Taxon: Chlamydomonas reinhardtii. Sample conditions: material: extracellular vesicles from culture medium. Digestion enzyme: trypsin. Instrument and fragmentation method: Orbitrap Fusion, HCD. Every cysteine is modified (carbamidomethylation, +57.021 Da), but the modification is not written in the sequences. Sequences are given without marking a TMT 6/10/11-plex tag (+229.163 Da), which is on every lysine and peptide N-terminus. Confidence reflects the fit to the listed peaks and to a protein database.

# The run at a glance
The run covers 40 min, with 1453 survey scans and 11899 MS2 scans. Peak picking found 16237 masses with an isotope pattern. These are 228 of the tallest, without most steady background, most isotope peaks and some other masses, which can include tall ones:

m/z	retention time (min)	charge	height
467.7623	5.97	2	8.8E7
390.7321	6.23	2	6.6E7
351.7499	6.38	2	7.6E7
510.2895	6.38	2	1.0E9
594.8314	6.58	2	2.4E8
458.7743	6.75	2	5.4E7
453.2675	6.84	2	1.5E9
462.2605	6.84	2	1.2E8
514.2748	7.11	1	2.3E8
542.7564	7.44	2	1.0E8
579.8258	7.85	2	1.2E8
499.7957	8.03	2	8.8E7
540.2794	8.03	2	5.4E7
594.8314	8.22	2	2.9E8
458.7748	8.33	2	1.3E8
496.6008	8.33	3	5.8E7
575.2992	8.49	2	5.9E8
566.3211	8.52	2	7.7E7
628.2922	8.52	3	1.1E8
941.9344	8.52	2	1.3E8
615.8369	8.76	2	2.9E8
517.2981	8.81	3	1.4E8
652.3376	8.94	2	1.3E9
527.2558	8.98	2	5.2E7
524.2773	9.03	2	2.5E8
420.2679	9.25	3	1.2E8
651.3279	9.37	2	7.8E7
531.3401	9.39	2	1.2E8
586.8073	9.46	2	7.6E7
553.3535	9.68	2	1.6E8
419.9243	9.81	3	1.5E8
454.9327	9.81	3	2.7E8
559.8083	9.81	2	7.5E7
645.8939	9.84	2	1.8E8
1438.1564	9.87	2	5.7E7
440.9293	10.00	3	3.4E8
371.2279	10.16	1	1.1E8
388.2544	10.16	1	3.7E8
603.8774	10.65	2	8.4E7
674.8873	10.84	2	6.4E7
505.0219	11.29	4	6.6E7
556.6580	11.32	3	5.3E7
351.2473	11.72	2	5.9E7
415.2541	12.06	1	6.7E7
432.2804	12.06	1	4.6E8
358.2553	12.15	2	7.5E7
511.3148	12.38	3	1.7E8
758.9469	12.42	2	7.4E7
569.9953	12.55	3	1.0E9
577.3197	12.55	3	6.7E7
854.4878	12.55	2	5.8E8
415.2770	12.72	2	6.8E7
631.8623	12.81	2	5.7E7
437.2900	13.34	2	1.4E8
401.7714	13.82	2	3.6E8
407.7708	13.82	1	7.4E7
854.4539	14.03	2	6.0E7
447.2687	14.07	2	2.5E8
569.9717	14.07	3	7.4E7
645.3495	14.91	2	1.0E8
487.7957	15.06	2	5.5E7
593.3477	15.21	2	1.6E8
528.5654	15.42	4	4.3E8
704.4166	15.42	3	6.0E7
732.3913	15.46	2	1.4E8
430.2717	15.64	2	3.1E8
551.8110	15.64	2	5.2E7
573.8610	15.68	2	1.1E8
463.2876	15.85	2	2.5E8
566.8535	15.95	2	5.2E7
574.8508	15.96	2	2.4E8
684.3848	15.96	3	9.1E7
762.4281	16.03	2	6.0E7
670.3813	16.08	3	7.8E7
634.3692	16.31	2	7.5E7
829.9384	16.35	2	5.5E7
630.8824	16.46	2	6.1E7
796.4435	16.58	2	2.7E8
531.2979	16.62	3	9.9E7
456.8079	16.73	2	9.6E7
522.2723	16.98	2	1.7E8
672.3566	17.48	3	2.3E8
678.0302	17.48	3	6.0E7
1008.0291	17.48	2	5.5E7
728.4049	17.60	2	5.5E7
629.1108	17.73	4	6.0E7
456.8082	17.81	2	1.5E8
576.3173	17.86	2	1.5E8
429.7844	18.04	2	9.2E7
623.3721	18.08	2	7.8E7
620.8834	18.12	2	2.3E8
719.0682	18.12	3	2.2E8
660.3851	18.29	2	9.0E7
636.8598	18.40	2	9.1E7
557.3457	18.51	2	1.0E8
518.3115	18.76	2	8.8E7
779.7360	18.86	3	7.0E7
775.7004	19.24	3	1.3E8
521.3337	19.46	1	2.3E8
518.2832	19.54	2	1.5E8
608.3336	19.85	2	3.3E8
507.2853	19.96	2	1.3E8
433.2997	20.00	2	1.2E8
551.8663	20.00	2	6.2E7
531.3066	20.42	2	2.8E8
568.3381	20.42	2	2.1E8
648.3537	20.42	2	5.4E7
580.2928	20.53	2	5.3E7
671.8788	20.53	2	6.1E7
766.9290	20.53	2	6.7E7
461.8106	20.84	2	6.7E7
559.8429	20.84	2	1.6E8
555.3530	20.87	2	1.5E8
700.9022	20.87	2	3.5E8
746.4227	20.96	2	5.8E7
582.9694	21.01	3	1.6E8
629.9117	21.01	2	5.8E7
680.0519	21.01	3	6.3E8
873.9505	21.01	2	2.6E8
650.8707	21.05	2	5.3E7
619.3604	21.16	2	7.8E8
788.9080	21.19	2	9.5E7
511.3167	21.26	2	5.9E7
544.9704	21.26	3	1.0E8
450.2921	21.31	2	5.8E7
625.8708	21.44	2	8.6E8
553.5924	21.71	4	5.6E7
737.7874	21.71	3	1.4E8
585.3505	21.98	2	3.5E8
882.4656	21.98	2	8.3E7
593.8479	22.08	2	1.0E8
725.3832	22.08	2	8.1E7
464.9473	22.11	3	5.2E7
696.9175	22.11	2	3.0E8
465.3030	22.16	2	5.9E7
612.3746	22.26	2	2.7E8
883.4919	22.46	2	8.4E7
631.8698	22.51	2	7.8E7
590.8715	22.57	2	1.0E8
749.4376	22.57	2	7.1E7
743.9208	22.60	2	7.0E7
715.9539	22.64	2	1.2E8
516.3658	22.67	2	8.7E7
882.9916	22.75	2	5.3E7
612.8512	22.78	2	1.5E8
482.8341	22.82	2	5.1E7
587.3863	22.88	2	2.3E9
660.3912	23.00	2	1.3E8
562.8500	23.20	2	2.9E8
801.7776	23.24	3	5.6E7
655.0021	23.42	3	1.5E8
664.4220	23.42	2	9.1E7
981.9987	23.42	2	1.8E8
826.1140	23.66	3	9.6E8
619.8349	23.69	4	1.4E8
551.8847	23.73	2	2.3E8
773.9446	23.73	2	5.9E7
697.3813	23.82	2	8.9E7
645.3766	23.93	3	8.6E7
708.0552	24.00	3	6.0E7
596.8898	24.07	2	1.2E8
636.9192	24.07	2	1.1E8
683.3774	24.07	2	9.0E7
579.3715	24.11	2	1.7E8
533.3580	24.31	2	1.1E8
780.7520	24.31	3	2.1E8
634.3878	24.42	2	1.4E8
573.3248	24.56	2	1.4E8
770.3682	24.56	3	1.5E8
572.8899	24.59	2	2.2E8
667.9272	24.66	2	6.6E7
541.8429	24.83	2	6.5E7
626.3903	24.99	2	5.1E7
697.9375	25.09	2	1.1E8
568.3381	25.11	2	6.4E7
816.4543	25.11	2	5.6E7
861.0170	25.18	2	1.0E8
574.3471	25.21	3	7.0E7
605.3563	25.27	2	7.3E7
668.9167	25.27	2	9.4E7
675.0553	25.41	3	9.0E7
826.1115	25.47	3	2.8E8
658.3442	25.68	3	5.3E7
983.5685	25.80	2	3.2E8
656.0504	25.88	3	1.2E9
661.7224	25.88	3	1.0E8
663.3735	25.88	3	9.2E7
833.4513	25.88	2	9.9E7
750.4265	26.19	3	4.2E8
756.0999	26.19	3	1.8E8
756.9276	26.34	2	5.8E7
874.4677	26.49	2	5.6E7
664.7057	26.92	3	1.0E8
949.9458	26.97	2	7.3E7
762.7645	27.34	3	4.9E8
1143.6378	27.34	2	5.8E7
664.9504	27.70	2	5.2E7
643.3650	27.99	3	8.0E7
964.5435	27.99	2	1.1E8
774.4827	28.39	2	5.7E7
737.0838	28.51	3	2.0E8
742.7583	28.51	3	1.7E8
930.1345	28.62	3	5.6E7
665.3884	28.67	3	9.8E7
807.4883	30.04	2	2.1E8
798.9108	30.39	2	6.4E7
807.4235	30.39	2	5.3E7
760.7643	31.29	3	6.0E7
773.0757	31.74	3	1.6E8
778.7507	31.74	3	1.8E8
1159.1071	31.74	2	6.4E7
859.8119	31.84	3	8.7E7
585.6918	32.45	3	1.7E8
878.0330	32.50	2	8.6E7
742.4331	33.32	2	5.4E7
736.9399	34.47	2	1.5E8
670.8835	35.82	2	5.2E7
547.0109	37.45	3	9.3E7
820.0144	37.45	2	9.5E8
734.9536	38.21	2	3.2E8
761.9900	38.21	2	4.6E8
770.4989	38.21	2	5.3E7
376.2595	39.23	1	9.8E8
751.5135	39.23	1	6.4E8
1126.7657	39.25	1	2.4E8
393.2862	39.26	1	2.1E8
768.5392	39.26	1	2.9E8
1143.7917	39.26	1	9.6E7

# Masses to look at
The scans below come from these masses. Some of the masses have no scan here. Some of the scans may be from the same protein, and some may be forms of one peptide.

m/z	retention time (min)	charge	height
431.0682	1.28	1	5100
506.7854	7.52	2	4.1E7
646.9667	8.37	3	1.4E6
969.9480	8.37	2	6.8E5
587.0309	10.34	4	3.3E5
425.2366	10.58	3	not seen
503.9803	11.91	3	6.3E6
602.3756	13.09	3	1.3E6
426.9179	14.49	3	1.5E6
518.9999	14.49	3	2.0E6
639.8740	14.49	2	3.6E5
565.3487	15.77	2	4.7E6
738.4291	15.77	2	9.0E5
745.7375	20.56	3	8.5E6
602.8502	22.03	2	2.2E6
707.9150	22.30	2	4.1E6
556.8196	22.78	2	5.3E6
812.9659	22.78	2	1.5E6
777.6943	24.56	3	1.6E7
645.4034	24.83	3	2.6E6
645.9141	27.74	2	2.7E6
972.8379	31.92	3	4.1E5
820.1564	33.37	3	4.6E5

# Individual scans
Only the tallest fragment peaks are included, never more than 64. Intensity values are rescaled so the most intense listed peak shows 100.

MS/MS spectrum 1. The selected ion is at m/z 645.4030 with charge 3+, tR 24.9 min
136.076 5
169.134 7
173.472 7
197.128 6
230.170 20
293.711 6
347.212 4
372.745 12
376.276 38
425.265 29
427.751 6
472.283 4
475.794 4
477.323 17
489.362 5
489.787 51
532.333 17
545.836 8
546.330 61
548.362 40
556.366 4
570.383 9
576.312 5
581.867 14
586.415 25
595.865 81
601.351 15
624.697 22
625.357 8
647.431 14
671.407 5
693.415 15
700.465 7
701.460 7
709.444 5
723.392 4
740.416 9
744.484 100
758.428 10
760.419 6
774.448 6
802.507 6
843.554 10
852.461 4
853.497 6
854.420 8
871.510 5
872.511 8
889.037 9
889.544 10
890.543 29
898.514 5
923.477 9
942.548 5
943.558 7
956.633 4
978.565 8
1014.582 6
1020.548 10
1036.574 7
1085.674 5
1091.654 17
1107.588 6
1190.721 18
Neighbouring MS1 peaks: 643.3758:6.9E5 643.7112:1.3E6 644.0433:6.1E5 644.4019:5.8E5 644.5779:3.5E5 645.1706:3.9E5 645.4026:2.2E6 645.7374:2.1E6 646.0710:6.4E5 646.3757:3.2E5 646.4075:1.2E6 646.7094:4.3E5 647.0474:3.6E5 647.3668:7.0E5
Ranked matches: {"FKDEIVPVATK": "very high, 99%"}
Peak annotations:
136.076 5 n/a
169.134 7 int VP-CO
173.472 7 n/a
197.128 6 int VP
230.170 20 whole tag
293.711 6 n/a
347.212 4 n/a
372.745 12 y5^2+
376.276 38 y1
425.265 29 b3^2+
427.751 6 n/a
472.283 4 n/a
475.794 4 n/a
477.323 17 y2
489.362 5 n/a
489.787 51 b4^2+
532.333 17 n/a
545.836 8 n/a
546.330 61 b5^2+
548.362 40 y3
556.366 4 n/a
570.383 9 n/a
576.312 5 n/a
581.867 14 n/a
586.415 25 n/a
595.865 81 b6^2+
601.351 15 n/a
624.697 22 n/a
625.357 8 n/a
647.431 14 y4
671.407 5 n/a
693.415 15 n/a
700.465 7 n/a
701.460 7 n/a
709.444 5 n/a
723.392 4 n/a
740.416 9 n/a
744.484 100 y5
758.428 10 n/a
760.419 6 n/a
774.448 6 n/a
802.507 6 n/a
843.554 10 y6
852.461 4 n/a
853.497 6 n/a
854.420 8 n/a
871.510 5 n/a
872.511 8 n/a
889.037 9 n/a
889.544 10 n/a
890.543 29 n/a
898.514 5 n/a
923.477 9 n/a
942.548 5 n/a
943.558 7 n/a
956.633 4 y7
978.565 8 b4
1014.582 6 n/a
1020.548 10 n/a
1036.574 7 n/a
1085.674 5 y8
1091.654 17 b5
1107.588 6 n/a
1190.721 18 b6

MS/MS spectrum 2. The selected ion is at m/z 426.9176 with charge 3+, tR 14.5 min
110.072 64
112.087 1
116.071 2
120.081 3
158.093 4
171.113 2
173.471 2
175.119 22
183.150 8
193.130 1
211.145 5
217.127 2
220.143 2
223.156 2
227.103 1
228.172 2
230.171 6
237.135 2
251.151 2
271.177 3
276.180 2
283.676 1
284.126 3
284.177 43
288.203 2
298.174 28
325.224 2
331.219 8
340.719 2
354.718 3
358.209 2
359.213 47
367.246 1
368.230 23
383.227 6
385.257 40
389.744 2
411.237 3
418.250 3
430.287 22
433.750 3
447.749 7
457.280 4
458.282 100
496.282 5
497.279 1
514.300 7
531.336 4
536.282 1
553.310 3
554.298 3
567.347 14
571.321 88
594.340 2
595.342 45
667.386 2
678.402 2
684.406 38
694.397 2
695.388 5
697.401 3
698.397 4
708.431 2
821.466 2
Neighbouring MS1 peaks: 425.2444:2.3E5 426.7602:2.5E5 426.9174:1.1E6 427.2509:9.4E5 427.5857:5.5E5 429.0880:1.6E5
Ranked matches: {"EVHLGEPIR": "very high, 99%"}
Peak annotations:
110.072 64 imm H
112.087 1 imm R-NH3
116.071 2 n/a
120.081 3 n/a
158.093 4 y1-NH3
171.113 2 int LG
173.471 2 n/a
175.119 22 y1
183.150 8 int PI-CO
193.130 1 y3^2+
211.145 5 int PI
217.127 2 n/a
220.143 2 n/a
223.156 2 int HL-CO
227.103 1 int EP
228.172 2 n/a
230.171 6 whole tag
237.135 2 int VH
251.151 2 int HL
271.177 3 y2-NH3
276.180 2 n/a
283.676 1 n/a
284.126 3 int GEP
284.177 43 n/a
288.203 2 y2
298.174 28 b3^2+
325.224 2 n/a
331.219 8 a1
340.719 2 n/a
354.718 3 b4^2+
358.209 2 n/a
359.213 47 b1
367.246 1 y3-H2O
368.230 23 y3-NH3
383.227 6 b5^2+
385.257 40 y3
389.744 2 n/a
411.237 3 y7^2+
418.250 3 n/a
430.287 22 a2
433.750 3 n/a
447.749 7 b6^2+
457.280 4 n/a
458.282 100 b2
496.282 5 n/a
497.279 1 n/a
514.300 7 y4
531.336 4 n/a
536.282 1 n/a
553.310 3 y5-H2O
554.298 3 y5-NH3
567.347 14 a3
571.321 88 y5
594.340 2 n/a
595.342 45 b3
667.386 2 y6-NH3
678.402 2 n/a
684.406 38 y6
694.397 2 n/a
695.388 5 n/a
697.401 3 n/a
698.397 4 n/a
708.431 2 b4
821.466 2 y7

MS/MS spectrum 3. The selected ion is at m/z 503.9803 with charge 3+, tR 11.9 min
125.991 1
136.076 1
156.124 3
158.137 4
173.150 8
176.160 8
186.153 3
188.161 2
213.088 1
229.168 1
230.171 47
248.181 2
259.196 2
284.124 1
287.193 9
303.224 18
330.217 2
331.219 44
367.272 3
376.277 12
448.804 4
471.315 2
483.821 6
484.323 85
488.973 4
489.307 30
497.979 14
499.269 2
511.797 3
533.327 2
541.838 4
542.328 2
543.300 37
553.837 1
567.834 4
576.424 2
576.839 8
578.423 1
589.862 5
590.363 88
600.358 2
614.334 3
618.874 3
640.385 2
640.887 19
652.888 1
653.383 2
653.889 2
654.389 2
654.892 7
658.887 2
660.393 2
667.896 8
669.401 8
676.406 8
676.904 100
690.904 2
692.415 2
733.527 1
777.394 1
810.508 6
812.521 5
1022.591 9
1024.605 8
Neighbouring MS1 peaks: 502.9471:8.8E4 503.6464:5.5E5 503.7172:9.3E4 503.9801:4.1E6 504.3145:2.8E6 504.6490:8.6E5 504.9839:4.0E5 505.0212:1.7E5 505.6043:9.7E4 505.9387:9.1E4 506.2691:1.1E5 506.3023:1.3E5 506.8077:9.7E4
Ranked matches: {"TPDAYKK": "very high, 99%"}
Peak annotations:
125.991 1 n/a
136.076 1 imm Y
156.124 3 n/a
158.137 4 n/a
173.150 8 n/a
176.160 8 n/a
186.153 3 n/a
188.161 2 n/a
213.088 1 int PD
229.168 1 n/a
230.171 47 whole tag
248.181 2 n/a
259.196 2 n/a
284.124 1 int PDA
287.193 9 n/a
303.224 18 a1
330.217 2 n/a
331.219 44 b1
367.272 3 y2^2+
376.277 12 y1
448.804 4 y3^2+
471.315 2 n/a
483.821 6 n/a
484.323 85 y4^2+
488.973 4 n/a
489.307 30 n/a
497.979 14 parent-H2O^3+
499.269 2 n/a
511.797 3 n/a
533.327 2 y5-NH3^2+
541.838 4 y5^2+
542.328 2 n/a
543.300 37 b3
553.837 1 n/a
567.834 4 b6^2+
576.424 2 n/a
576.839 8 n/a
578.423 1 n/a
589.862 5 n/a
590.363 88 y6^2+
600.358 2 n/a
614.334 3 b4
618.874 3 n/a
640.385 2 n/a
640.887 19 n/a
652.888 1 n/a
653.383 2 n/a
653.889 2 n/a
654.389 2 n/a
654.892 7 n/a
658.887 2 n/a
660.393 2 n/a
667.896 8 n/a
669.401 8 n/a
676.406 8 n/a
676.904 100 n/a
690.904 2 n/a
692.415 2 n/a
733.527 1 n/a
777.394 1 b5
810.508 6 n/a
812.521 5 n/a
1022.591 9 n/a
1024.605 8 n/a

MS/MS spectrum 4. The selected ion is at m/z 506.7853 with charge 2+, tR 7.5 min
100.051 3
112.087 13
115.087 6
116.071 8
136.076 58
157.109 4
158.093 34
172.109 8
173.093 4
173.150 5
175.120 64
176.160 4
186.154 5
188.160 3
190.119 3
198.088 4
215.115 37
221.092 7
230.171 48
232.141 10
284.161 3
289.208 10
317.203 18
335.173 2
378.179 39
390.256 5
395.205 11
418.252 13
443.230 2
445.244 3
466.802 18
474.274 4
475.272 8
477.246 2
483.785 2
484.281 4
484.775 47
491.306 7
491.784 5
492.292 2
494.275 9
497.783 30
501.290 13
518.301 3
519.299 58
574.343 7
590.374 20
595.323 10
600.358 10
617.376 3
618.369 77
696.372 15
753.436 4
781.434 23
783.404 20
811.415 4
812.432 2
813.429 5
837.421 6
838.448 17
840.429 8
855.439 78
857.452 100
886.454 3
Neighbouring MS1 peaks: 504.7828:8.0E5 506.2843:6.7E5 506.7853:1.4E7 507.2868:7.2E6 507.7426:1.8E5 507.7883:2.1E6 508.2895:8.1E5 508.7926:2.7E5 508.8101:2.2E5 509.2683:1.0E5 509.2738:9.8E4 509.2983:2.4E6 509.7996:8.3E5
Ranked matches: {"STTVYGR": "very high, 99%"}
Peak annotations:
100.051 3 n/a
112.087 13 imm R-NH3
115.087 6 n/a
116.071 8 n/a
136.076 58 imm Y
157.109 4 y1-H2O
158.093 34 y1-NH3
172.109 8 n/a
173.093 4 n/a
173.150 5 n/a
175.120 64 y1
176.160 4 n/a
186.154 5 n/a
188.160 3 n/a
190.119 3 n/a
198.088 4 n/a
215.115 37 y2-NH3
221.092 7 int YG
230.171 48 whole tag
232.141 10 y2
284.161 3 n/a
289.208 10 a1
317.203 18 b1
335.173 2 n/a
378.179 39 y3-NH3
390.256 5 a2
395.205 11 y3
418.252 13 b2
443.230 2 n/a
445.244 3 n/a
466.802 18 n/a
474.274 4 n/a
475.272 8 n/a
477.246 2 y4-NH3
483.785 2 n/a
484.281 4 n/a
484.775 47 n/a
491.306 7 a3
491.784 5 n/a
492.292 2 n/a
494.275 9 y4
497.783 30 parent-H2O^2+
501.290 13 b3-H2O
518.301 3 n/a
519.299 58 b3
574.343 7 n/a
590.374 20 a4
595.323 10 y5
600.358 10 b4-H2O
617.376 3 n/a
618.369 77 b4
696.372 15 y6
753.436 4 a5
781.434 23 b5
783.404 20 n/a
811.415 4 n/a
812.432 2 n/a
813.429 5 n/a
837.421 6 n/a
838.448 17 b6
840.429 8 n/a
855.439 78 n/a
857.452 100 n/a
886.454 3 n/a

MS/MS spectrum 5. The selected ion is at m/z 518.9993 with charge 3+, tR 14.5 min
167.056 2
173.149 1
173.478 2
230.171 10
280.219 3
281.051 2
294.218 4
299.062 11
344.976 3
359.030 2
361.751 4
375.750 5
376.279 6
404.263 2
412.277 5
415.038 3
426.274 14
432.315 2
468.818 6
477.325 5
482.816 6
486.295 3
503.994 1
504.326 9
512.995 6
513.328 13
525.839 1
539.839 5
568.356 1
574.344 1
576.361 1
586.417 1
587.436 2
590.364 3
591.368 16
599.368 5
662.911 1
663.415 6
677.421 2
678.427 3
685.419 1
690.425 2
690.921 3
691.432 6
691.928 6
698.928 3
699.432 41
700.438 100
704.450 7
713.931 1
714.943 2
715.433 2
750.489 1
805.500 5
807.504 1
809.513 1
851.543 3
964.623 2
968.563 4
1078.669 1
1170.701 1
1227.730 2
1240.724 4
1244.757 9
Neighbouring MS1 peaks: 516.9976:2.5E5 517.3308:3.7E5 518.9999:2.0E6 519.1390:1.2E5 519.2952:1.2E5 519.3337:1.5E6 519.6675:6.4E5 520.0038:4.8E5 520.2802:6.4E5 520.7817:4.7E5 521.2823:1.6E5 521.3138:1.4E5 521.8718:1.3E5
Ranked matches: {"KYTINTK": "very high, 99%"}
Peak annotations:
167.056 2 n/a
173.149 1 n/a
173.478 2 n/a
230.171 10 whole tag
280.219 3 n/a
281.051 2 n/a
294.218 4 b1^2+
299.062 11 n/a
344.976 3 n/a
359.030 2 n/a
361.751 4 n/a
375.750 5 b2^2+
376.279 6 y1
404.263 2 n/a
412.277 5 n/a
415.038 3 n/a
426.274 14 b3^2+
432.315 2 n/a
468.818 6 n/a
477.325 5 y2
482.816 6 b4^2+
486.295 3 n/a
503.994 1 n/a
504.326 9 n/a
512.995 6 parent-H2O^3+
513.328 13 parent-NH3^3+
525.839 1 n/a
539.839 5 b5^2+
568.356 1 n/a
574.344 1 y3-NH3
576.361 1 n/a
586.417 1 n/a
587.436 2 n/a
590.364 3 b6^2+
591.368 16 y3
599.368 5 n/a
662.911 1 n/a
663.415 6 n/a
677.421 2 n/a
678.427 3 n/a
685.419 1 n/a
690.425 2 n/a
690.921 3 n/a
691.432 6 n/a
691.928 6 n/a
698.928 3 n/a
699.432 41 n/a
700.438 100 n/a
704.450 7 y4
713.931 1 n/a
714.943 2 n/a
715.433 2 n/a
750.489 1 b2
805.500 5 y5
807.504 1 n/a
809.513 1 n/a
851.543 3 b3
964.623 2 b4
968.563 4 y6
1078.669 1 b5
1170.701 1 n/a
1227.730 2 n/a
1240.724 4 n/a
1244.757 9 n/a

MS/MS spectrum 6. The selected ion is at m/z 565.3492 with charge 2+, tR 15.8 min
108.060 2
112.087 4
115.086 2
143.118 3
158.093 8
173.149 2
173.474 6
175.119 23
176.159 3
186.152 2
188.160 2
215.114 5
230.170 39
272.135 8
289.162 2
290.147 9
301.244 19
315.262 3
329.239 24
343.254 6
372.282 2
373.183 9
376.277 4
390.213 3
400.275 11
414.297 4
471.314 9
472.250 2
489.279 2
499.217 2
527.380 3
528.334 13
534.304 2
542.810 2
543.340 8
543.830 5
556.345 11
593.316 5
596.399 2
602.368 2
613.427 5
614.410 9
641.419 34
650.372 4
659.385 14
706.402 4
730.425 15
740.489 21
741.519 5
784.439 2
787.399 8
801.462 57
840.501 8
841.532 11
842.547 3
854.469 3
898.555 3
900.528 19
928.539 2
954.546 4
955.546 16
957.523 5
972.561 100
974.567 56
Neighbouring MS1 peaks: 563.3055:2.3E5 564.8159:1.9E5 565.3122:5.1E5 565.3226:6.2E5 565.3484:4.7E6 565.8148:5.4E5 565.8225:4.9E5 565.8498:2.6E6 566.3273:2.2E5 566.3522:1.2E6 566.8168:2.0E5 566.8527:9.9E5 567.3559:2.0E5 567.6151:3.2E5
Ranked matches: {"VAAGLVTGGR": "very high, 99%"}
Peak annotations:
108.060 2 n/a
112.087 4 imm R-NH3
115.086 2 n/a
143.118 3 n/a
158.093 8 y1-NH3
173.149 2 n/a
173.474 6 n/a
175.119 23 y1
176.159 3 n/a
186.152 2 n/a
188.160 2 n/a
215.114 5 y2-NH3
230.170 39 whole tag
272.135 8 y3-NH3
289.162 2 y3
290.147 9 n/a
301.244 19 a1
315.262 3 n/a
329.239 24 b1
343.254 6 n/a
372.282 2 a2
373.183 9 y4-NH3
376.277 4 n/a
390.213 3 y4
400.275 11 b2
414.297 4 n/a
471.314 9 b3
472.250 2 y5-NH3
489.279 2 y5
499.217 2 n/a
527.380 3 n/a
528.334 13 b4
534.304 2 n/a
542.810 2 n/a
543.340 8 n/a
543.830 5 n/a
556.345 11 parent-H2O^2+
593.316 5 n/a
596.399 2 n/a
602.368 2 y6
613.427 5 a5
614.410 9 n/a
641.419 34 b5
650.372 4 n/a
659.385 14 y7
706.402 4 n/a
730.425 15 y8
740.489 21 b6
741.519 5 n/a
784.439 2 y9-NH3
787.399 8 n/a
801.462 57 y9
840.501 8 n/a
841.532 11 b7
842.547 3 n/a
854.469 3 n/a
898.555 3 b8
900.528 19 n/a
928.539 2 n/a
954.546 4 n/a
955.546 16 n/a
957.523 5 n/a
972.561 100 n/a
974.567 56 n/a

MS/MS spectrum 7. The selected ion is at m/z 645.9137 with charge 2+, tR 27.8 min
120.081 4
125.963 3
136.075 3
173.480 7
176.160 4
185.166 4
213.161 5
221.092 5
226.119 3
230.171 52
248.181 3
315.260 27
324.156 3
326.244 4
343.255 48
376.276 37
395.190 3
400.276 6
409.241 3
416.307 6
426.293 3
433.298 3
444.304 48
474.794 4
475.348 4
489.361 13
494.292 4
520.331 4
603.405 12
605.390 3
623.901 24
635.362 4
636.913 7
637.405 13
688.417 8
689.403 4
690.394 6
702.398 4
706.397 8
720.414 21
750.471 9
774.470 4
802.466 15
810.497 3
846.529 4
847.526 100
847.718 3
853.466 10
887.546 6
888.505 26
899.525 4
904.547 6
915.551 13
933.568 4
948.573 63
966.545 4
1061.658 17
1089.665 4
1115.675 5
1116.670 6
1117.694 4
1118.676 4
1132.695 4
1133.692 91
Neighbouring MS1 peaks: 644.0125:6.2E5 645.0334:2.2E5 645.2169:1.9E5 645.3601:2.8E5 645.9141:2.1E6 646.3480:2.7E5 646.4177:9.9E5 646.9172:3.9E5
Ranked matches: {"ITPFNIK": "very high, 99%"}
Peak annotations:
120.081 4 imm F
125.963 3 n/a
136.075 3 n/a
173.480 7 n/a
176.160 4 n/a
185.166 4 n/a
213.161 5 n/a
221.092 5 n/a
226.119 3 n/a
230.171 52 whole tag
248.181 3 n/a
315.260 27 a1
324.156 3 n/a
326.244 4 n/a
343.255 48 b1
376.276 37 y1
395.190 3 n/a
400.276 6 n/a
409.241 3 n/a
416.307 6 a2
426.293 3 b2-H2O
433.298 3 n/a
444.304 48 b2
474.794 4 y6^2+
475.348 4 n/a
489.361 13 y2
494.292 4 n/a
520.331 4 n/a
603.405 12 y3
605.390 3 n/a
623.901 24 n/a
635.362 4 n/a
636.913 7 parent-H2O^2+
637.405 13 parent-NH3^2+
688.417 8 n/a
689.403 4 n/a
690.394 6 n/a
702.398 4 n/a
706.397 8 n/a
720.414 21 n/a
750.471 9 y4
774.470 4 a5
802.466 15 b5
810.497 3 n/a
846.529 4 n/a
847.526 100 y5
847.718 3 n/a
853.466 10 n/a
887.546 6 n/a
888.505 26 n/a
899.525 4 n/a
904.547 6 n/a
915.551 13 b6
933.568 4 n/a
948.573 63 y6
966.545 4 n/a
1061.658 17 n/a
1089.665 4 n/a
1115.675 5 n/a
1116.670 6 n/a
1117.694 4 n/a
1118.676 4 n/a
1132.695 4 n/a
1133.692 91 n/a

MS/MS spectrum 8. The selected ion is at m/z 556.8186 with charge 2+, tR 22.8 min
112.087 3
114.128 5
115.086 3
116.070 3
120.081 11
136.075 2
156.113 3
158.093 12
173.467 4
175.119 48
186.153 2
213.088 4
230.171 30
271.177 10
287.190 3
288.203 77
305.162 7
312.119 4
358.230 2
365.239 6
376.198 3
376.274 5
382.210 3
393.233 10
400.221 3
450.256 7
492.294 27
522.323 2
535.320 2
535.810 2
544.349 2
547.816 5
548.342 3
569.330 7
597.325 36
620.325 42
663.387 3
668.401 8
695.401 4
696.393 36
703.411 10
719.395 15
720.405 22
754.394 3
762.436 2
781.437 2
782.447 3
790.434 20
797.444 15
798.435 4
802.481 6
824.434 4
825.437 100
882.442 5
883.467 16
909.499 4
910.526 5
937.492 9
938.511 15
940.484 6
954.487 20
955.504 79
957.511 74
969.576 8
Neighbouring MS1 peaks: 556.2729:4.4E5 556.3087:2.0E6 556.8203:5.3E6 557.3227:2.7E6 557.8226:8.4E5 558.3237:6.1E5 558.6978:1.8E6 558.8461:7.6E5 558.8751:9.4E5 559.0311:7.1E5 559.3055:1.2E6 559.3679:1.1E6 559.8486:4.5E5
Ranked matches: {"YGFVELR": "very high, 99%"}
Peak annotations:
112.087 3 imm R-NH3
114.128 5 n/a
115.086 3 n/a
116.070 3 n/a
120.081 11 imm F
136.075 2 imm Y
156.113 3 n/a
158.093 12 y1-NH3
173.467 4 n/a
175.119 48 y1
186.153 2 n/a
213.088 4 n/a
230.171 30 whole tag
271.177 10 y2-NH3
287.190 3 n/a
288.203 77 y2
305.162 7 n/a
312.119 4 n/a
358.230 2 n/a
365.239 6 a1
376.198 3 n/a
376.274 5 n/a
382.210 3 n/a
393.233 10 b1
400.221 3 y3-NH3
450.256 7 b2
492.294 27 n/a
522.323 2 n/a
535.320 2 n/a
535.810 2 n/a
544.349 2 n/a
547.816 5 parent-H2O^2+
548.342 3 n/a
569.330 7 a3
597.325 36 b3
620.325 42 n/a
663.387 3 y5
668.401 8 a4
695.401 4 n/a
696.393 36 b4
703.411 10 n/a
719.395 15 n/a
720.405 22 y6
754.394 3 n/a
762.436 2 n/a
781.437 2 n/a
782.447 3 n/a
790.434 20 n/a
797.444 15 a5
798.435 4 n/a
802.481 6 n/a
824.434 4 n/a
825.437 100 b5
882.442 5 n/a
883.467 16 n/a
909.499 4 n/a
910.526 5 a6
937.492 9 n/a
938.511 15 b6
940.484 6 n/a
954.487 20 n/a
955.504 79 n/a
957.511 74 n/a
969.576 8 n/a

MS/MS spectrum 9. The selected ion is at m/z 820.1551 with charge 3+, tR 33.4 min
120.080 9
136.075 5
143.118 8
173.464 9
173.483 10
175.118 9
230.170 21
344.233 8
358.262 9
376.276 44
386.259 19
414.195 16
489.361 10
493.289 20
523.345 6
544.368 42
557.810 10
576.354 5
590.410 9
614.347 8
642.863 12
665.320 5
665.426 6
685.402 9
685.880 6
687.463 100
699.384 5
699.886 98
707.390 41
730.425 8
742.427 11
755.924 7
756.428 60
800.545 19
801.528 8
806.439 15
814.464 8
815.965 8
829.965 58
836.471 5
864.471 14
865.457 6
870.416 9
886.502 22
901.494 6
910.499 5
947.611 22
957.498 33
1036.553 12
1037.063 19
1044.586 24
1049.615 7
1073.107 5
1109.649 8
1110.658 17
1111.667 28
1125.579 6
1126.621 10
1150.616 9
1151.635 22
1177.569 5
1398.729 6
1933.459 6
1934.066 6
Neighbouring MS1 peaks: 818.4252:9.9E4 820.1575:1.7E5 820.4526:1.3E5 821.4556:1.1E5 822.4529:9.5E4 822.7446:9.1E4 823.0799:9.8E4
Ranked matches: {"DKAPDELGNIFLPTIK": "very high, 99%"}
Peak annotations:
120.080 9 imm F
136.075 5 n/a
143.118 8 n/a
173.464 9 n/a
173.483 10 n/a
175.118 9 n/a
230.170 21 whole tag
344.233 8 y4^2+
358.262 9 y1-H2O
376.276 44 y1
386.259 19 n/a
414.195 16 int ELGN
489.361 10 y2
493.289 20 b5^2+
523.345 6 n/a
544.368 42 n/a
557.810 10 b6^2+
576.354 5 n/a
590.410 9 y3
614.347 8 b7^2+
642.863 12 b8^2+
665.320 5 n/a
665.426 6 n/a
685.402 9 n/a
685.880 6 n/a
687.463 100 y4
699.384 5 n/a
699.886 98 b9^2+
707.390 41 n/a
730.425 8 n/a
742.427 11 n/a
755.924 7 n/a
756.428 60 b10^2+
800.545 19 y5
801.528 8 n/a
806.439 15 n/a
814.464 8 n/a
815.965 8 n/a
829.965 58 b11^2+
836.471 5 n/a
864.471 14 n/a
865.457 6 n/a
870.416 9 n/a
886.502 22 b12^2+
901.494 6 n/a
910.499 5 n/a
947.611 22 y6
957.498 33 n/a
1036.553 12 n/a
1037.063 19 n/a
1044.586 24 n/a
1049.615 7 n/a
1073.107 5 n/a
1109.649 8 n/a
1110.658 17 n/a
1111.667 28 n/a
1125.579 6 n/a
1126.621 10 n/a
1150.616 9 n/a
1151.635 22 n/a
1177.569 5 n/a
1398.729 6 n/a
1933.459 6 n/a
1934.066 6 n/a

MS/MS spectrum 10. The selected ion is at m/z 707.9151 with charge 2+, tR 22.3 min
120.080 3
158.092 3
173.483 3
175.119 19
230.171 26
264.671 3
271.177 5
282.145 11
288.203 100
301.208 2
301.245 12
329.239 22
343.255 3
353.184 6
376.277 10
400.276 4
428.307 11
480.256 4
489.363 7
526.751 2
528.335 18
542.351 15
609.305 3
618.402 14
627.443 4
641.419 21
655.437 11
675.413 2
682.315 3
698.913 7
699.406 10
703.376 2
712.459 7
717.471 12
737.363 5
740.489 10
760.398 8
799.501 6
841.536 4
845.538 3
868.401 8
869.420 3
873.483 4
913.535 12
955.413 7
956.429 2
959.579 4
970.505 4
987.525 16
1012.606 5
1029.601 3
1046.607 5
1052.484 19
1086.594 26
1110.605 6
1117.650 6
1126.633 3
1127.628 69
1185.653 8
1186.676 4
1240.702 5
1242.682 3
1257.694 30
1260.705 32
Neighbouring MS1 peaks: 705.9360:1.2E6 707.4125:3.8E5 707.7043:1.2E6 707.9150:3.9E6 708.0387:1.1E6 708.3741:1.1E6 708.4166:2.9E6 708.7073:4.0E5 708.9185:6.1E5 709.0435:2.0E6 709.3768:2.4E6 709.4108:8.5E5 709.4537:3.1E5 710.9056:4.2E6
Ranked matches: {"VVNLGSNVDLR": "very high, 99%"}
Peak annotations:
120.080 3 n/a
158.092 3 y1-NH3
173.483 3 n/a
175.119 19 y1
230.171 26 whole tag
264.671 3 n/a
271.177 5 y2-NH3
282.145 11 n/a
288.203 100 y2
301.208 2 n/a
301.245 12 a1
329.239 22 b1
343.255 3 n/a
353.184 6 n/a
376.277 10 n/a
400.276 4 n/a
428.307 11 b2
480.256 4 n/a
489.363 7 n/a
526.751 2 n/a
528.335 18 n/a
542.351 15 b3
609.305 3 n/a
618.402 14 n/a
627.443 4 a4
641.419 21 n/a
655.437 11 b4
675.413 2 n/a
682.315 3 n/a
698.913 7 parent-H2O^2+
699.406 10 parent-NH3^2+
703.376 2 y6
712.459 7 b5
717.471 12 n/a
737.363 5 n/a
740.489 10 n/a
760.398 8 y7
799.501 6 n/a
841.536 4 n/a
845.538 3 n/a
868.401 8 n/a
869.420 3 n/a
873.483 4 y8
913.535 12 b7
955.413 7 n/a
956.429 2 n/a
959.579 4 n/a
970.505 4 y9-NH3
987.525 16 y9
1012.606 5 b8
1029.601 3 n/a
1046.607 5 n/a
1052.484 19 n/a
1086.594 26 y10
1110.605 6 b9-NH3
1117.650 6 n/a
1126.633 3 n/a
1127.628 69 b9
1185.653 8 n/a
1186.676 4 n/a
1240.702 5 b10
1242.682 3 n/a
1257.694 30 n/a
1260.705 32 n/a

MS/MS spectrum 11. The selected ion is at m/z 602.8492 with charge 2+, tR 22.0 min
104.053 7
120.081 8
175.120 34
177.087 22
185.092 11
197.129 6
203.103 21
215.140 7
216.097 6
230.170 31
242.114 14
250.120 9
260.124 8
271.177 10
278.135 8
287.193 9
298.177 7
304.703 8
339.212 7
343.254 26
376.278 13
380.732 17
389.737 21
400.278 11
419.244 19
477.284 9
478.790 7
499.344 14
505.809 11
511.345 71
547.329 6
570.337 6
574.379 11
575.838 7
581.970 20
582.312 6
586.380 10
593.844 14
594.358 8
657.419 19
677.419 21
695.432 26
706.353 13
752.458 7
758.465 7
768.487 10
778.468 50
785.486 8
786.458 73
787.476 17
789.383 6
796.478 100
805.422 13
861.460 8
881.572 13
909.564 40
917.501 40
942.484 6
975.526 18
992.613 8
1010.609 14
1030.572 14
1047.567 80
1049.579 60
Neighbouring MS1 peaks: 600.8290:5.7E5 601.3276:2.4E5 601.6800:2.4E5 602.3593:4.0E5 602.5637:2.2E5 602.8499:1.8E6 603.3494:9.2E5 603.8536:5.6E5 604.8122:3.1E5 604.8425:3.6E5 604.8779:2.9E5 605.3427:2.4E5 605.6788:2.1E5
Ranked matches: {"GLVSAEMLR": "very high, 99%"}
Peak annotations:
104.053 7 imm M
120.081 8 n/a
175.120 34 y1
177.087 22 n/a
185.092 11 n/a
197.129 6 n/a
203.103 21 n/a
215.140 7 n/a
216.097 6 n/a
230.170 31 whole tag
242.114 14 n/a
250.120 9 n/a
260.124 8 n/a
271.177 10 y2-NH3
278.135 8 n/a
287.193 9 b1
298.177 7 n/a
304.703 8 n/a
339.212 7 n/a
343.254 26 n/a
376.278 13 n/a
380.732 17 n/a
389.737 21 n/a
400.278 11 b2
419.244 19 y3
477.284 9 n/a
478.790 7 n/a
499.344 14 b3
505.809 11 n/a
511.345 71 n/a
547.329 6 n/a
570.337 6 n/a
574.379 11 n/a
575.838 7 n/a
581.970 20 n/a
582.312 6 n/a
586.380 10 b4
593.844 14 parent-H2O^2+
594.358 8 n/a
657.419 19 b5
677.419 21 n/a
695.432 26 n/a
706.353 13 y6
752.458 7 n/a
758.465 7 a6
768.487 10 n/a
778.468 50 n/a
785.486 8 n/a
786.458 73 b6
787.476 17 n/a
789.383 6 n/a
796.478 100 n/a
805.422 13 y7
861.460 8 n/a
881.572 13 n/a
909.564 40 n/a
917.501 40 b7
942.484 6 n/a
975.526 18 n/a
992.613 8 n/a
1010.609 14 n/a
1030.572 14 b8
1047.567 80 n/a
1049.579 60 n/a

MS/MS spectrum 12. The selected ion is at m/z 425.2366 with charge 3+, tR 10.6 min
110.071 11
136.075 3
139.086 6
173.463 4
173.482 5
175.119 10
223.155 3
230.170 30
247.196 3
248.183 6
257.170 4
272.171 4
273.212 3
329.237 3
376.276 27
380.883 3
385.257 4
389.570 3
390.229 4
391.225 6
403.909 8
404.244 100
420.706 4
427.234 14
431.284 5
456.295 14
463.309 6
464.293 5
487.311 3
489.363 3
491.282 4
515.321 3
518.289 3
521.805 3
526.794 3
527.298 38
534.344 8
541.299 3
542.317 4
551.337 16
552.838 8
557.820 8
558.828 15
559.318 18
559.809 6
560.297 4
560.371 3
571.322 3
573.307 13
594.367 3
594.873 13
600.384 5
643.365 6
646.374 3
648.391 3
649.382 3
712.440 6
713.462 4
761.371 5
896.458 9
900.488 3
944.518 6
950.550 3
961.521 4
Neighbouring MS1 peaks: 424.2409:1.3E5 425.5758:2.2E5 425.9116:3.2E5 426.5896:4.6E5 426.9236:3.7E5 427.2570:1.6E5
Ranked matches: {"VEDMGHK": "low, 40%"}
Peak annotations:
110.071 11 imm H
136.075 3 n/a
139.086 6 n/a
173.463 4 n/a
173.482 5 n/a
175.119 10 n/a
223.155 3 n/a
230.170 30 whole tag
247.196 3 n/a
248.183 6 n/a
257.170 4 y2^2+
272.171 4 n/a
273.212 3 n/a
329.237 3 b1
376.276 27 y1
380.883 3 n/a
385.257 4 n/a
389.570 3 n/a
390.229 4 n/a
391.225 6 n/a
403.909 8 n/a
404.244 100 n/a
420.706 4 n/a
427.234 14 n/a
431.284 5 n/a
456.295 14 n/a
463.309 6 n/a
464.293 5 n/a
487.311 3 n/a
489.363 3 n/a
491.282 4 n/a
515.321 3 n/a
518.289 3 n/a
521.805 3 n/a
526.794 3 n/a
527.298 38 n/a
534.344 8 n/a
541.299 3 n/a
542.317 4 n/a
551.337 16 n/a
552.838 8 n/a
557.820 8 n/a
558.828 15 n/a
559.318 18 n/a
559.809 6 n/a
560.297 4 n/a
560.371 3 n/a
571.322 3 n/a
573.307 13 b3
594.367 3 n/a
594.873 13 n/a
600.384 5 n/a
643.365 6 n/a
646.374 3 n/a
648.391 3 n/a
649.382 3 n/a
712.440 6 n/a
713.462 4 n/a
761.371 5 b5
896.458 9 n/a
900.488 3 n/a
944.518 6 n/a
950.550 3 n/a
961.521 4 n/a

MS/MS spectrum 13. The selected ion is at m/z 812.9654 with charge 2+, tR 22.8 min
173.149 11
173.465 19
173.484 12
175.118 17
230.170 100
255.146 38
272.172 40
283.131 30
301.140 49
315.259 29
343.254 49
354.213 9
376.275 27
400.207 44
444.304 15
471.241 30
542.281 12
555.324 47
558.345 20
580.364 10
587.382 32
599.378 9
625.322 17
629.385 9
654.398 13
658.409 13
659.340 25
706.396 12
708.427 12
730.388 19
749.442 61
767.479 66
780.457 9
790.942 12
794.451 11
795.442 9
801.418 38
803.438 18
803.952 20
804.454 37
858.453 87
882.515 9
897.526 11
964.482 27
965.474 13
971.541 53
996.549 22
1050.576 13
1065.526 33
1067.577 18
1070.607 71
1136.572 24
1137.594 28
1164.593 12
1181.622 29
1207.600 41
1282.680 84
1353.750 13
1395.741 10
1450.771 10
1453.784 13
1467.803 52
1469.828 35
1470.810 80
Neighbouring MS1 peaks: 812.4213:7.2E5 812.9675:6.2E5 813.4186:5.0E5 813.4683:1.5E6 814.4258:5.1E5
Ranked matches: {"ITNANDIVPSVPR": "very high, 99%"}
Peak annotations:
173.149 11 n/a
173.465 19 n/a
173.484 12 n/a
175.118 17 y1
230.170 100 whole tag
255.146 38 y2-NH3
272.172 40 y2
283.131 30 n/a
301.140 49 n/a
315.259 29 a1
343.254 49 b1
354.213 9 y3-NH3
376.275 27 n/a
400.207 44 n/a
444.304 15 b2
471.241 30 n/a
542.281 12 n/a
555.324 47 y5
558.345 20 b3
580.364 10 n/a
587.382 32 n/a
599.378 9 n/a
625.322 17 n/a
629.385 9 b4
654.398 13 y6
658.409 13 n/a
659.340 25 n/a
706.396 12 n/a
708.427 12 n/a
730.388 19 n/a
749.442 61 n/a
767.479 66 y7
780.457 9 n/a
790.942 12 n/a
794.451 11 n/a
795.442 9 n/a
801.418 38 n/a
803.438 18 n/a
803.952 20 parent-H2O^2+
804.454 37 parent-NH3^2+
858.453 87 b6
882.515 9 y8
897.526 11 n/a
964.482 27 n/a
965.474 13 n/a
971.541 53 b7
996.549 22 y9
1050.576 13 y10-NH3
1065.526 33 n/a
1067.577 18 y10
1070.607 71 b8
1136.572 24 n/a
1137.594 28 n/a
1164.593 12 y11-NH3
1181.622 29 y11
1207.600 41 n/a
1282.680 84 y12
1353.750 13 b11
1395.741 10 n/a
1450.771 10 n/a
1453.784 13 n/a
1467.803 52 n/a
1469.828 35 n/a
1470.810 80 n/a

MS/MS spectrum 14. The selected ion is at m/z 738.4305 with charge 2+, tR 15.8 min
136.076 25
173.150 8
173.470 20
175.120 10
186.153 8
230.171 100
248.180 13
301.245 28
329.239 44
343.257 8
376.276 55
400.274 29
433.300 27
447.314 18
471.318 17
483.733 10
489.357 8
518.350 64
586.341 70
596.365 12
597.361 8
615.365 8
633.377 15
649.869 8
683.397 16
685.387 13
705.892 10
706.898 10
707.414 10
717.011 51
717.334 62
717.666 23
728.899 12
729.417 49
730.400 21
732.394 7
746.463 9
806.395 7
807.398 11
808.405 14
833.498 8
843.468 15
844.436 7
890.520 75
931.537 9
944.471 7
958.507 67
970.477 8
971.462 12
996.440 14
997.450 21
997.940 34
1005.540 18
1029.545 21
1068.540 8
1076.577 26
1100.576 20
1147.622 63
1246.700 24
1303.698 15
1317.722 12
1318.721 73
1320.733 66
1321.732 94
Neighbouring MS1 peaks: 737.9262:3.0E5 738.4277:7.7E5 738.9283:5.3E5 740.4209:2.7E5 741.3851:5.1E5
Ranked matches: {"VAADGSLDAAK": "very high, 99%"}
Peak annotations:
136.076 25 n/a
173.150 8 n/a
173.470 20 n/a
175.120 10 n/a
186.153 8 n/a
230.171 100 whole tag
248.180 13 n/a
301.245 28 a1
329.239 44 b1
343.257 8 n/a
376.276 55 y1
400.274 29 b2
433.300 27 n/a
447.314 18 y2
471.318 17 b3
483.733 10 n/a
489.357 8 n/a
518.350 64 y3
586.341 70 b4
596.365 12 n/a
597.361 8 n/a
615.365 8 y4-H2O
633.377 15 y4
649.869 8 n/a
683.397 16 n/a
685.387 13 n/a
705.892 10 n/a
706.898 10 n/a
707.414 10 n/a
717.011 51 n/a
717.334 62 n/a
717.666 23 n/a
728.899 12 n/a
729.417 49 parent-H2O^2+
730.400 21 b6
732.394 7 n/a
746.463 9 y5
806.395 7 n/a
807.398 11 n/a
808.405 14 n/a
833.498 8 y6
843.468 15 b7
844.436 7 n/a
890.520 75 y7
931.537 9 n/a
944.471 7 n/a
958.507 67 b8
970.477 8 n/a
971.462 12 n/a
996.440 14 n/a
997.450 21 n/a
997.940 34 n/a
1005.540 18 y8
1029.545 21 b9
1068.540 8 n/a
1076.577 26 y9
1100.576 20 b10
1147.622 63 y10
1246.700 24 n/a
1303.698 15 n/a
1317.722 12 n/a
1318.721 73 n/a
1320.733 66 n/a
1321.732 94 n/a

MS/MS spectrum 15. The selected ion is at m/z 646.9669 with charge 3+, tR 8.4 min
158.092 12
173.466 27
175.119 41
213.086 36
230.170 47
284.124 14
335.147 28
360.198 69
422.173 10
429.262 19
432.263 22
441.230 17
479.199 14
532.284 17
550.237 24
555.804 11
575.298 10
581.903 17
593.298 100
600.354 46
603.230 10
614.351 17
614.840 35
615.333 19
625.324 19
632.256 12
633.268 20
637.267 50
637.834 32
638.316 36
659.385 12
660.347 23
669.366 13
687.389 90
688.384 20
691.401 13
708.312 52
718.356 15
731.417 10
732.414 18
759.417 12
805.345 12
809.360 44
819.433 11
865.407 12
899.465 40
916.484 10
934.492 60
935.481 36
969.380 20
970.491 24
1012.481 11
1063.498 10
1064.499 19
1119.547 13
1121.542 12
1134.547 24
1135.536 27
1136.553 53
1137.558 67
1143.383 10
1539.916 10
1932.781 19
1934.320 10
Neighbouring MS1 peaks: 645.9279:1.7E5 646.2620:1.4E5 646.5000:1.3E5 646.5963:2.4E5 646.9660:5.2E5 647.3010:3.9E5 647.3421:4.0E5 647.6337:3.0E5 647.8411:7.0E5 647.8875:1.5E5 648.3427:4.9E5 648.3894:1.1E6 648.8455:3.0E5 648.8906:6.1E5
Ranked matches: {"TTPASPDACTASAGCSR": "very high, 99%"}
Peak annotations:
158.092 12 y1-NH3
173.466 27 n/a
175.119 41 y1
213.086 36 n/a
230.170 47 whole tag
284.124 14 int PDA
335.147 28 n/a
360.198 69 n/a
422.173 10 y3
429.262 19 n/a
432.263 22 b2
441.230 17 n/a
479.199 14 y4
532.284 17 n/a
550.237 24 y5
555.804 11 n/a
575.298 10 n/a
581.903 17 n/a
593.298 100 n/a
600.354 46 b4
603.230 10 n/a
614.351 17 n/a
614.840 35 n/a
615.333 19 n/a
625.324 19 n/a
632.256 12 n/a
633.268 20 n/a
637.267 50 y6
637.834 32 n/a
638.316 36 n/a
659.385 12 a5
660.347 23 n/a
669.366 13 b5-H2O
687.389 90 b5
688.384 20 n/a
691.401 13 n/a
708.312 52 y7
718.356 15 n/a
731.417 10 n/a
732.414 18 n/a
759.417 12 n/a
805.345 12 n/a
809.360 44 y8
819.433 11 n/a
865.407 12 n/a
899.465 40 b7
916.484 10 n/a
934.492 60 n/a
935.481 36 n/a
969.380 20 y9
970.491 24 b8
1012.481 11 n/a
1063.498 10 n/a
1064.499 19 n/a
1119.547 13 n/a
1121.542 12 n/a
1134.547 24 n/a
1135.536 27 n/a
1136.553 53 n/a
1137.558 67 n/a
1143.383 10 n/a
1539.916 10 n/a
1932.781 19 n/a
1934.320 10 n/a

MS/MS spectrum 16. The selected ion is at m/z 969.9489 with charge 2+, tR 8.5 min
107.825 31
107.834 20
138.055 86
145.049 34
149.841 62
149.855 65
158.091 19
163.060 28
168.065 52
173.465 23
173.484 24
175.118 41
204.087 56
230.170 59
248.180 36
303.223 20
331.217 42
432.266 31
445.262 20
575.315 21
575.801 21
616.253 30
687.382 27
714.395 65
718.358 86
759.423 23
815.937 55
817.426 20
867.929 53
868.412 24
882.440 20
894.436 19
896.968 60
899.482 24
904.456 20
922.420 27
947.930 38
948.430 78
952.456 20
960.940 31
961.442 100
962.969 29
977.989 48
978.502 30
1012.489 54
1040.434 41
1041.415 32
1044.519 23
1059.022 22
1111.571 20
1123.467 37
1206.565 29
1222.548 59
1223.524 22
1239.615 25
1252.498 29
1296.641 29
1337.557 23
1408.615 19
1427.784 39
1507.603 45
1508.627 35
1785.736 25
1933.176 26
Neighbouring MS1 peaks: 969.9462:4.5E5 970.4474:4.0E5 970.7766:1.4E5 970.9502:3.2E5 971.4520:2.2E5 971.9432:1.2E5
The same neutral mass as scan 15, in a different charge state and at about the same time. The peaks in common include scan 15's b2, b5, b7 and y1.
Ranked matches: {"TTPASPDACTASAGCSR": "low, 60%"}
Peak annotations:
107.825 31 n/a
107.834 20 n/a
138.055 86 n/a
145.049 34 n/a
149.841 62 n/a
149.855 65 n/a
158.091 19 y1-NH3
163.060 28 n/a
168.065 52 n/a
173.465 23 n/a
173.484 24 n/a
175.118 41 y1
204.087 56 n/a
230.170 59 whole tag
248.180 36 n/a
303.223 20 a1
331.217 42 b1
432.266 31 b2
445.262 20 n/a
575.315 21 n/a
575.801 21 n/a
616.253 30 n/a
687.382 27 b5
714.395 65 n/a
718.358 86 n/a
759.423 23 n/a
815.937 55 n/a
817.426 20 n/a
867.929 53 n/a
868.412 24 n/a
882.440 20 n/a
894.436 19 n/a
896.968 60 n/a
899.482 24 b7
904.456 20 n/a
922.420 27 n/a
947.930 38 n/a
948.430 78 n/a
952.456 20 n/a
960.940 31 parent-H2O^2+
961.442 100 parent-NH3^2+
962.969 29 n/a
977.989 48 n/a
978.502 30 n/a
1012.489 54 n/a
1040.434 41 y10
1041.415 32 n/a
1044.519 23 n/a
1059.022 22 n/a
1111.571 20 n/a
1123.467 37 n/a
1206.565 29 n/a
1222.548 59 n/a
1223.524 22 n/a
1239.615 25 n/a
1252.498 29 y12
1296.641 29 n/a
1337.557 23 n/a
1408.615 19 n/a
1427.784 39 n/a
1507.603 45 y15
1508.627 35 n/a
1785.736 25 n/a
1933.176 26 n/a

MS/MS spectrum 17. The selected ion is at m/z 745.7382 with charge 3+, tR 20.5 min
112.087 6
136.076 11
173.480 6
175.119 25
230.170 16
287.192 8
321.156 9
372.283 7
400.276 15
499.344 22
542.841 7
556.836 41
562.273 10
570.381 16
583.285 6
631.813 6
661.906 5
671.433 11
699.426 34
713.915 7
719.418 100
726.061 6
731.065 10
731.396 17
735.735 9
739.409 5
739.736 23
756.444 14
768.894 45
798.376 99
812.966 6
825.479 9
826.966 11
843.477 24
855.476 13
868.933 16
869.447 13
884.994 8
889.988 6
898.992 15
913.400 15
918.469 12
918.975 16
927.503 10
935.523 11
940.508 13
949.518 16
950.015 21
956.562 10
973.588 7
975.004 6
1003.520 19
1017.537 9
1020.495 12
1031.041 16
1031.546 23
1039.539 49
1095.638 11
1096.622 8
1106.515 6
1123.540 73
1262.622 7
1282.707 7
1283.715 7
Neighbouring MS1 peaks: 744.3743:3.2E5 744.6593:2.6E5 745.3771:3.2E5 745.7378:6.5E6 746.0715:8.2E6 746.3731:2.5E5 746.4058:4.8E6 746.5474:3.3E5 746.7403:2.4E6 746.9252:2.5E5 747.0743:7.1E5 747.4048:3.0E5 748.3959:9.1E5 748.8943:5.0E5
Ranked matches: {"GLVAEGSLRPLDSQGSTYR": "very high, 99%"}
Peak annotations:
112.087 6 imm R-NH3
136.076 11 imm Y
173.480 6 n/a
175.119 25 y1
230.170 16 whole tag
287.192 8 b1
321.156 9 y2-NH3
372.283 7 a2
400.276 15 b2
499.344 22 b3
542.841 7 n/a
556.836 41 b9^2+
562.273 10 y10^2+
570.381 16 b4
583.285 6 y5
631.813 6 y11-NH3^2+
661.906 5 b11^2+
671.433 11 a5
699.426 34 b5
713.915 7 n/a
719.418 100 b12^2+
726.061 6 n/a
731.065 10 n/a
731.396 17 n/a
735.735 9 n/a
739.409 5 n/a
739.736 23 parent-H2O^3+
756.444 14 b6
768.894 45 y14^2+
798.376 99 y7
812.966 6 n/a
825.479 9 n/a
826.966 11 b14^2+
843.477 24 b7
855.476 13 b15^2+
868.933 16 y16^2+
869.447 13 n/a
884.994 8 n/a
889.988 6 b16-H2O^2+
898.992 15 b16^2+
913.400 15 y8
918.469 12 y17^2+
918.975 16 y17^2+ M+1
927.503 10 n/a
935.523 11 n/a
940.508 13 b17-H2O^2+
949.518 16 b17^2+
950.015 21 b17^2+ M+1
956.562 10 b8
973.588 7 n/a
975.004 6 y18^2+
1003.520 19 n/a
1017.537 9 n/a
1020.495 12 n/a
1031.041 16 b18^2+
1031.546 23 b18^2+ M+1
1039.539 49 n/a
1095.638 11 b9-NH3
1096.622 8 n/a
1106.515 6 y10-NH3
1123.540 73 y10
1262.622 7 y11-NH3
1282.707 7 n/a
1283.715 7 n/a

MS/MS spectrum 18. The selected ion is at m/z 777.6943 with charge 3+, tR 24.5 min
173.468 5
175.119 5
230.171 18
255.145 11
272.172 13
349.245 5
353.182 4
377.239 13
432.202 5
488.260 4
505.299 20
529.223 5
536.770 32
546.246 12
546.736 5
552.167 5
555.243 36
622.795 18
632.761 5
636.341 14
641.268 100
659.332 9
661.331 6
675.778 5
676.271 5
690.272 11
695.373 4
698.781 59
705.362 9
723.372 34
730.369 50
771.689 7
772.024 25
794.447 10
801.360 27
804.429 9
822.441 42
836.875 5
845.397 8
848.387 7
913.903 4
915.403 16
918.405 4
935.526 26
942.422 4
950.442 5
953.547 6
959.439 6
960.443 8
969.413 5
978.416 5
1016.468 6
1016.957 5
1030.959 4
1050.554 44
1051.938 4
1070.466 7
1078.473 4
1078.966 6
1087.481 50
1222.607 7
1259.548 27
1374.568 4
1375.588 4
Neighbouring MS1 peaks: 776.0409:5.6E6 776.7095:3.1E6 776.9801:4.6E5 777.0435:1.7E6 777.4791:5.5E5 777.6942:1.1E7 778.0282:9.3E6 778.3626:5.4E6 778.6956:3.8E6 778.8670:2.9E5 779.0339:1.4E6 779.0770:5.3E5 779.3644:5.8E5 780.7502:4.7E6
Ranked matches: unassigned

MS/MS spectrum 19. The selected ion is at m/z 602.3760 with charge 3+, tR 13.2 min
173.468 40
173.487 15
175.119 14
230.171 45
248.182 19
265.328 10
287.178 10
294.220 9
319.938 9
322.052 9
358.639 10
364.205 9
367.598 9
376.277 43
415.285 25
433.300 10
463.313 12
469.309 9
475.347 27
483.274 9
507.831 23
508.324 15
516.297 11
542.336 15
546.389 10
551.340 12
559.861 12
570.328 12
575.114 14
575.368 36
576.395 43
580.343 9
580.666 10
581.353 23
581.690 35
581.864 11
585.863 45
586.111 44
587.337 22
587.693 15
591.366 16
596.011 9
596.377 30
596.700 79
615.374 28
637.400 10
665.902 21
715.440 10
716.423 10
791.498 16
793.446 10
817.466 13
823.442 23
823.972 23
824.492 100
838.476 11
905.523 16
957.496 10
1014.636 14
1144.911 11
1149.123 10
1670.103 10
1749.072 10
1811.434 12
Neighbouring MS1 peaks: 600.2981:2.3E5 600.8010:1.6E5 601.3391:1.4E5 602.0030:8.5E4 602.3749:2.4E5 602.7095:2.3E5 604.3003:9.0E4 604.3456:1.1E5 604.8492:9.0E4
Ranked matches: {"KLEANSQTVK": "very high, 99%"}
Peak annotations:
173.468 40 n/a
173.487 15 n/a
175.119 14 n/a
230.171 45 whole tag
248.182 19 n/a
265.328 10 n/a
287.178 10 n/a
294.220 9 b1^2+
319.938 9 n/a
322.052 9 n/a
358.639 10 n/a
364.205 9 n/a
367.598 9 n/a
376.277 43 y1
415.285 25 b3^2+
433.300 10 n/a
463.313 12 n/a
469.309 9 n/a
475.347 27 y2
483.274 9 n/a
507.831 23 b5^2+
508.324 15 n/a
516.297 11 n/a
542.336 15 b6-H2O^2+
546.389 10 n/a
551.340 12 b6^2+
559.861 12 n/a
570.328 12 n/a
575.114 14 n/a
575.368 36 n/a
576.395 43 y3
580.343 9 n/a
580.666 10 n/a
581.353 23 n/a
581.690 35 n/a
581.864 11 n/a
585.863 45 n/a
586.111 44 n/a
587.337 22 n/a
587.693 15 n/a
591.366 16 n/a
596.011 9 n/a
596.377 30 parent-H2O^3+
596.700 79 parent-NH3^3+
615.374 28 b7^2+
637.400 10 n/a
665.902 21 b8^2+
715.440 10 b9^2+
716.423 10 n/a
791.498 16 y5
793.446 10 n/a
817.466 13 n/a
823.442 23 n/a
823.972 23 n/a
824.492 100 n/a
838.476 11 n/a
905.523 16 y6
957.496 10 n/a
1014.636 14 b5
1144.911 11 n/a
1149.123 10 n/a
1670.103 10 n/a
1749.072 10 n/a
1811.434 12 n/a

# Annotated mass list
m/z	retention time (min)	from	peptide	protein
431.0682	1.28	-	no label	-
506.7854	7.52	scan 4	STTVYGR	Uncharacterized protein (A0A2K3D081)
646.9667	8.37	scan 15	TTPASPDACTASAGCSR	Uncharacterized protein (A0A2K3D081)
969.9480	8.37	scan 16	TTPASPDACTASAGCSR (uncertain)	Uncharacterized protein (A0A2K3D081), if the peptide is right
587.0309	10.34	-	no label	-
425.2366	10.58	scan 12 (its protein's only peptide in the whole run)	VEDMGHK (only a guess)	Acyl-coenzyme A oxidase (A0A2K3D821), if the peptide is right (rests on one peptide)
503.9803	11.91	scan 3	TPDAYKK	Leucine-rich repeat-containing N-terminal plant-type domain-containing protein (A0A2K3D0L8)
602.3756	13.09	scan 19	KLEANSQTVK	rpoB2
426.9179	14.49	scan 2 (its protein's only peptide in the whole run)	EVHLGEPIR	RNA cytidine acetyltransferase (A0A2K3DYI2) (rests on one peptide)
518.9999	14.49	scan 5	KYTINTK	Uncharacterized protein (A0A2K3D081)
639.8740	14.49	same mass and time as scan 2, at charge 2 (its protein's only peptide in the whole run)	EVHLGEPIR	RNA cytidine acetyltransferase (A0A2K3DYI2) (rests on one peptide)
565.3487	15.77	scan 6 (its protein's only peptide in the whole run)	VAAGLVTGGR	Uncharacterized protein (A0A2K3E3H8) (rests on one peptide)
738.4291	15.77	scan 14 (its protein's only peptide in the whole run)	VAADGSLDAAK	Aminoacyl-transfer RNA synthetases class-II family profile domain-containing protein (A0A2K3DE58) (rests on one peptide)
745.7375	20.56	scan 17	GLVAEGSLRPLDSQGSTYR	Leucine-rich repeat-containing N-terminal plant-type domain-containing protein (A0A2K3D0L8)
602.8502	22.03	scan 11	GLVSAEMLR	RRM domain-containing protein (A0A2K3DLE6)
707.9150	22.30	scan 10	VVNLGSNVDLR	Leucine-rich repeat-containing N-terminal plant-type domain-containing protein (A0A2K3D0L8)
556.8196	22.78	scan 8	YGFVELR	RRM domain-containing protein (A0A2K3DLE6)
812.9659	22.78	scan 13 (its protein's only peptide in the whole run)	ITNANDIVPSVPR	Fungal lipase-type domain-containing protein (A0A2K3E4U8) (rests on one peptide)
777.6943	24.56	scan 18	no label	-
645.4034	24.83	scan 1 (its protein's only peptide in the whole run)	FKDEIVPVATK	acetyl-CoA C-acyltransferase (A8J6J6) (rests on one peptide)
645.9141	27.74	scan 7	ITPFNIK	rpoB2
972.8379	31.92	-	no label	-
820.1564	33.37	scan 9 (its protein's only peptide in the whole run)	DKAPDELGNIFLPTIK	C3H1-type domain-containing protein (A0A2K3E5M6) (rests on one peptide)

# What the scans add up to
- Scans 3, 10 and 17: 3 peptides of Leucine-rich repeat-containing N-terminal plant-type domain-containing protein (CHLRE_13g584450v5, A0A2K3D0L8). These scans cover residues 3615-3625, 7984-8002 and 8198-8204 of its 9388 residues.
- Scans 4, 5 and 15: 3 peptides of Uncharacterized protein (CHLRE_13g577352v5, A0A2K3D081). These scans cover residues 116-132, 544-550 and 1267-1273 of its 1765 residues. Scan 16 may belong here too.
- Scans 7 and 19: 2 peptides of DNA-directed RNA polymerase subunit beta C-terminal section (rpoB2, Q8HTL7). These scans cover residues 232-238 and 600-609 of its 626 residues.
- Scans 8 and 11: 2 peptides of RRM domain-containing protein (CHLRE_07g352650v5, A0A2K3DLE6). These scans cover residues 258-266 and 297-303 of its 502 residues.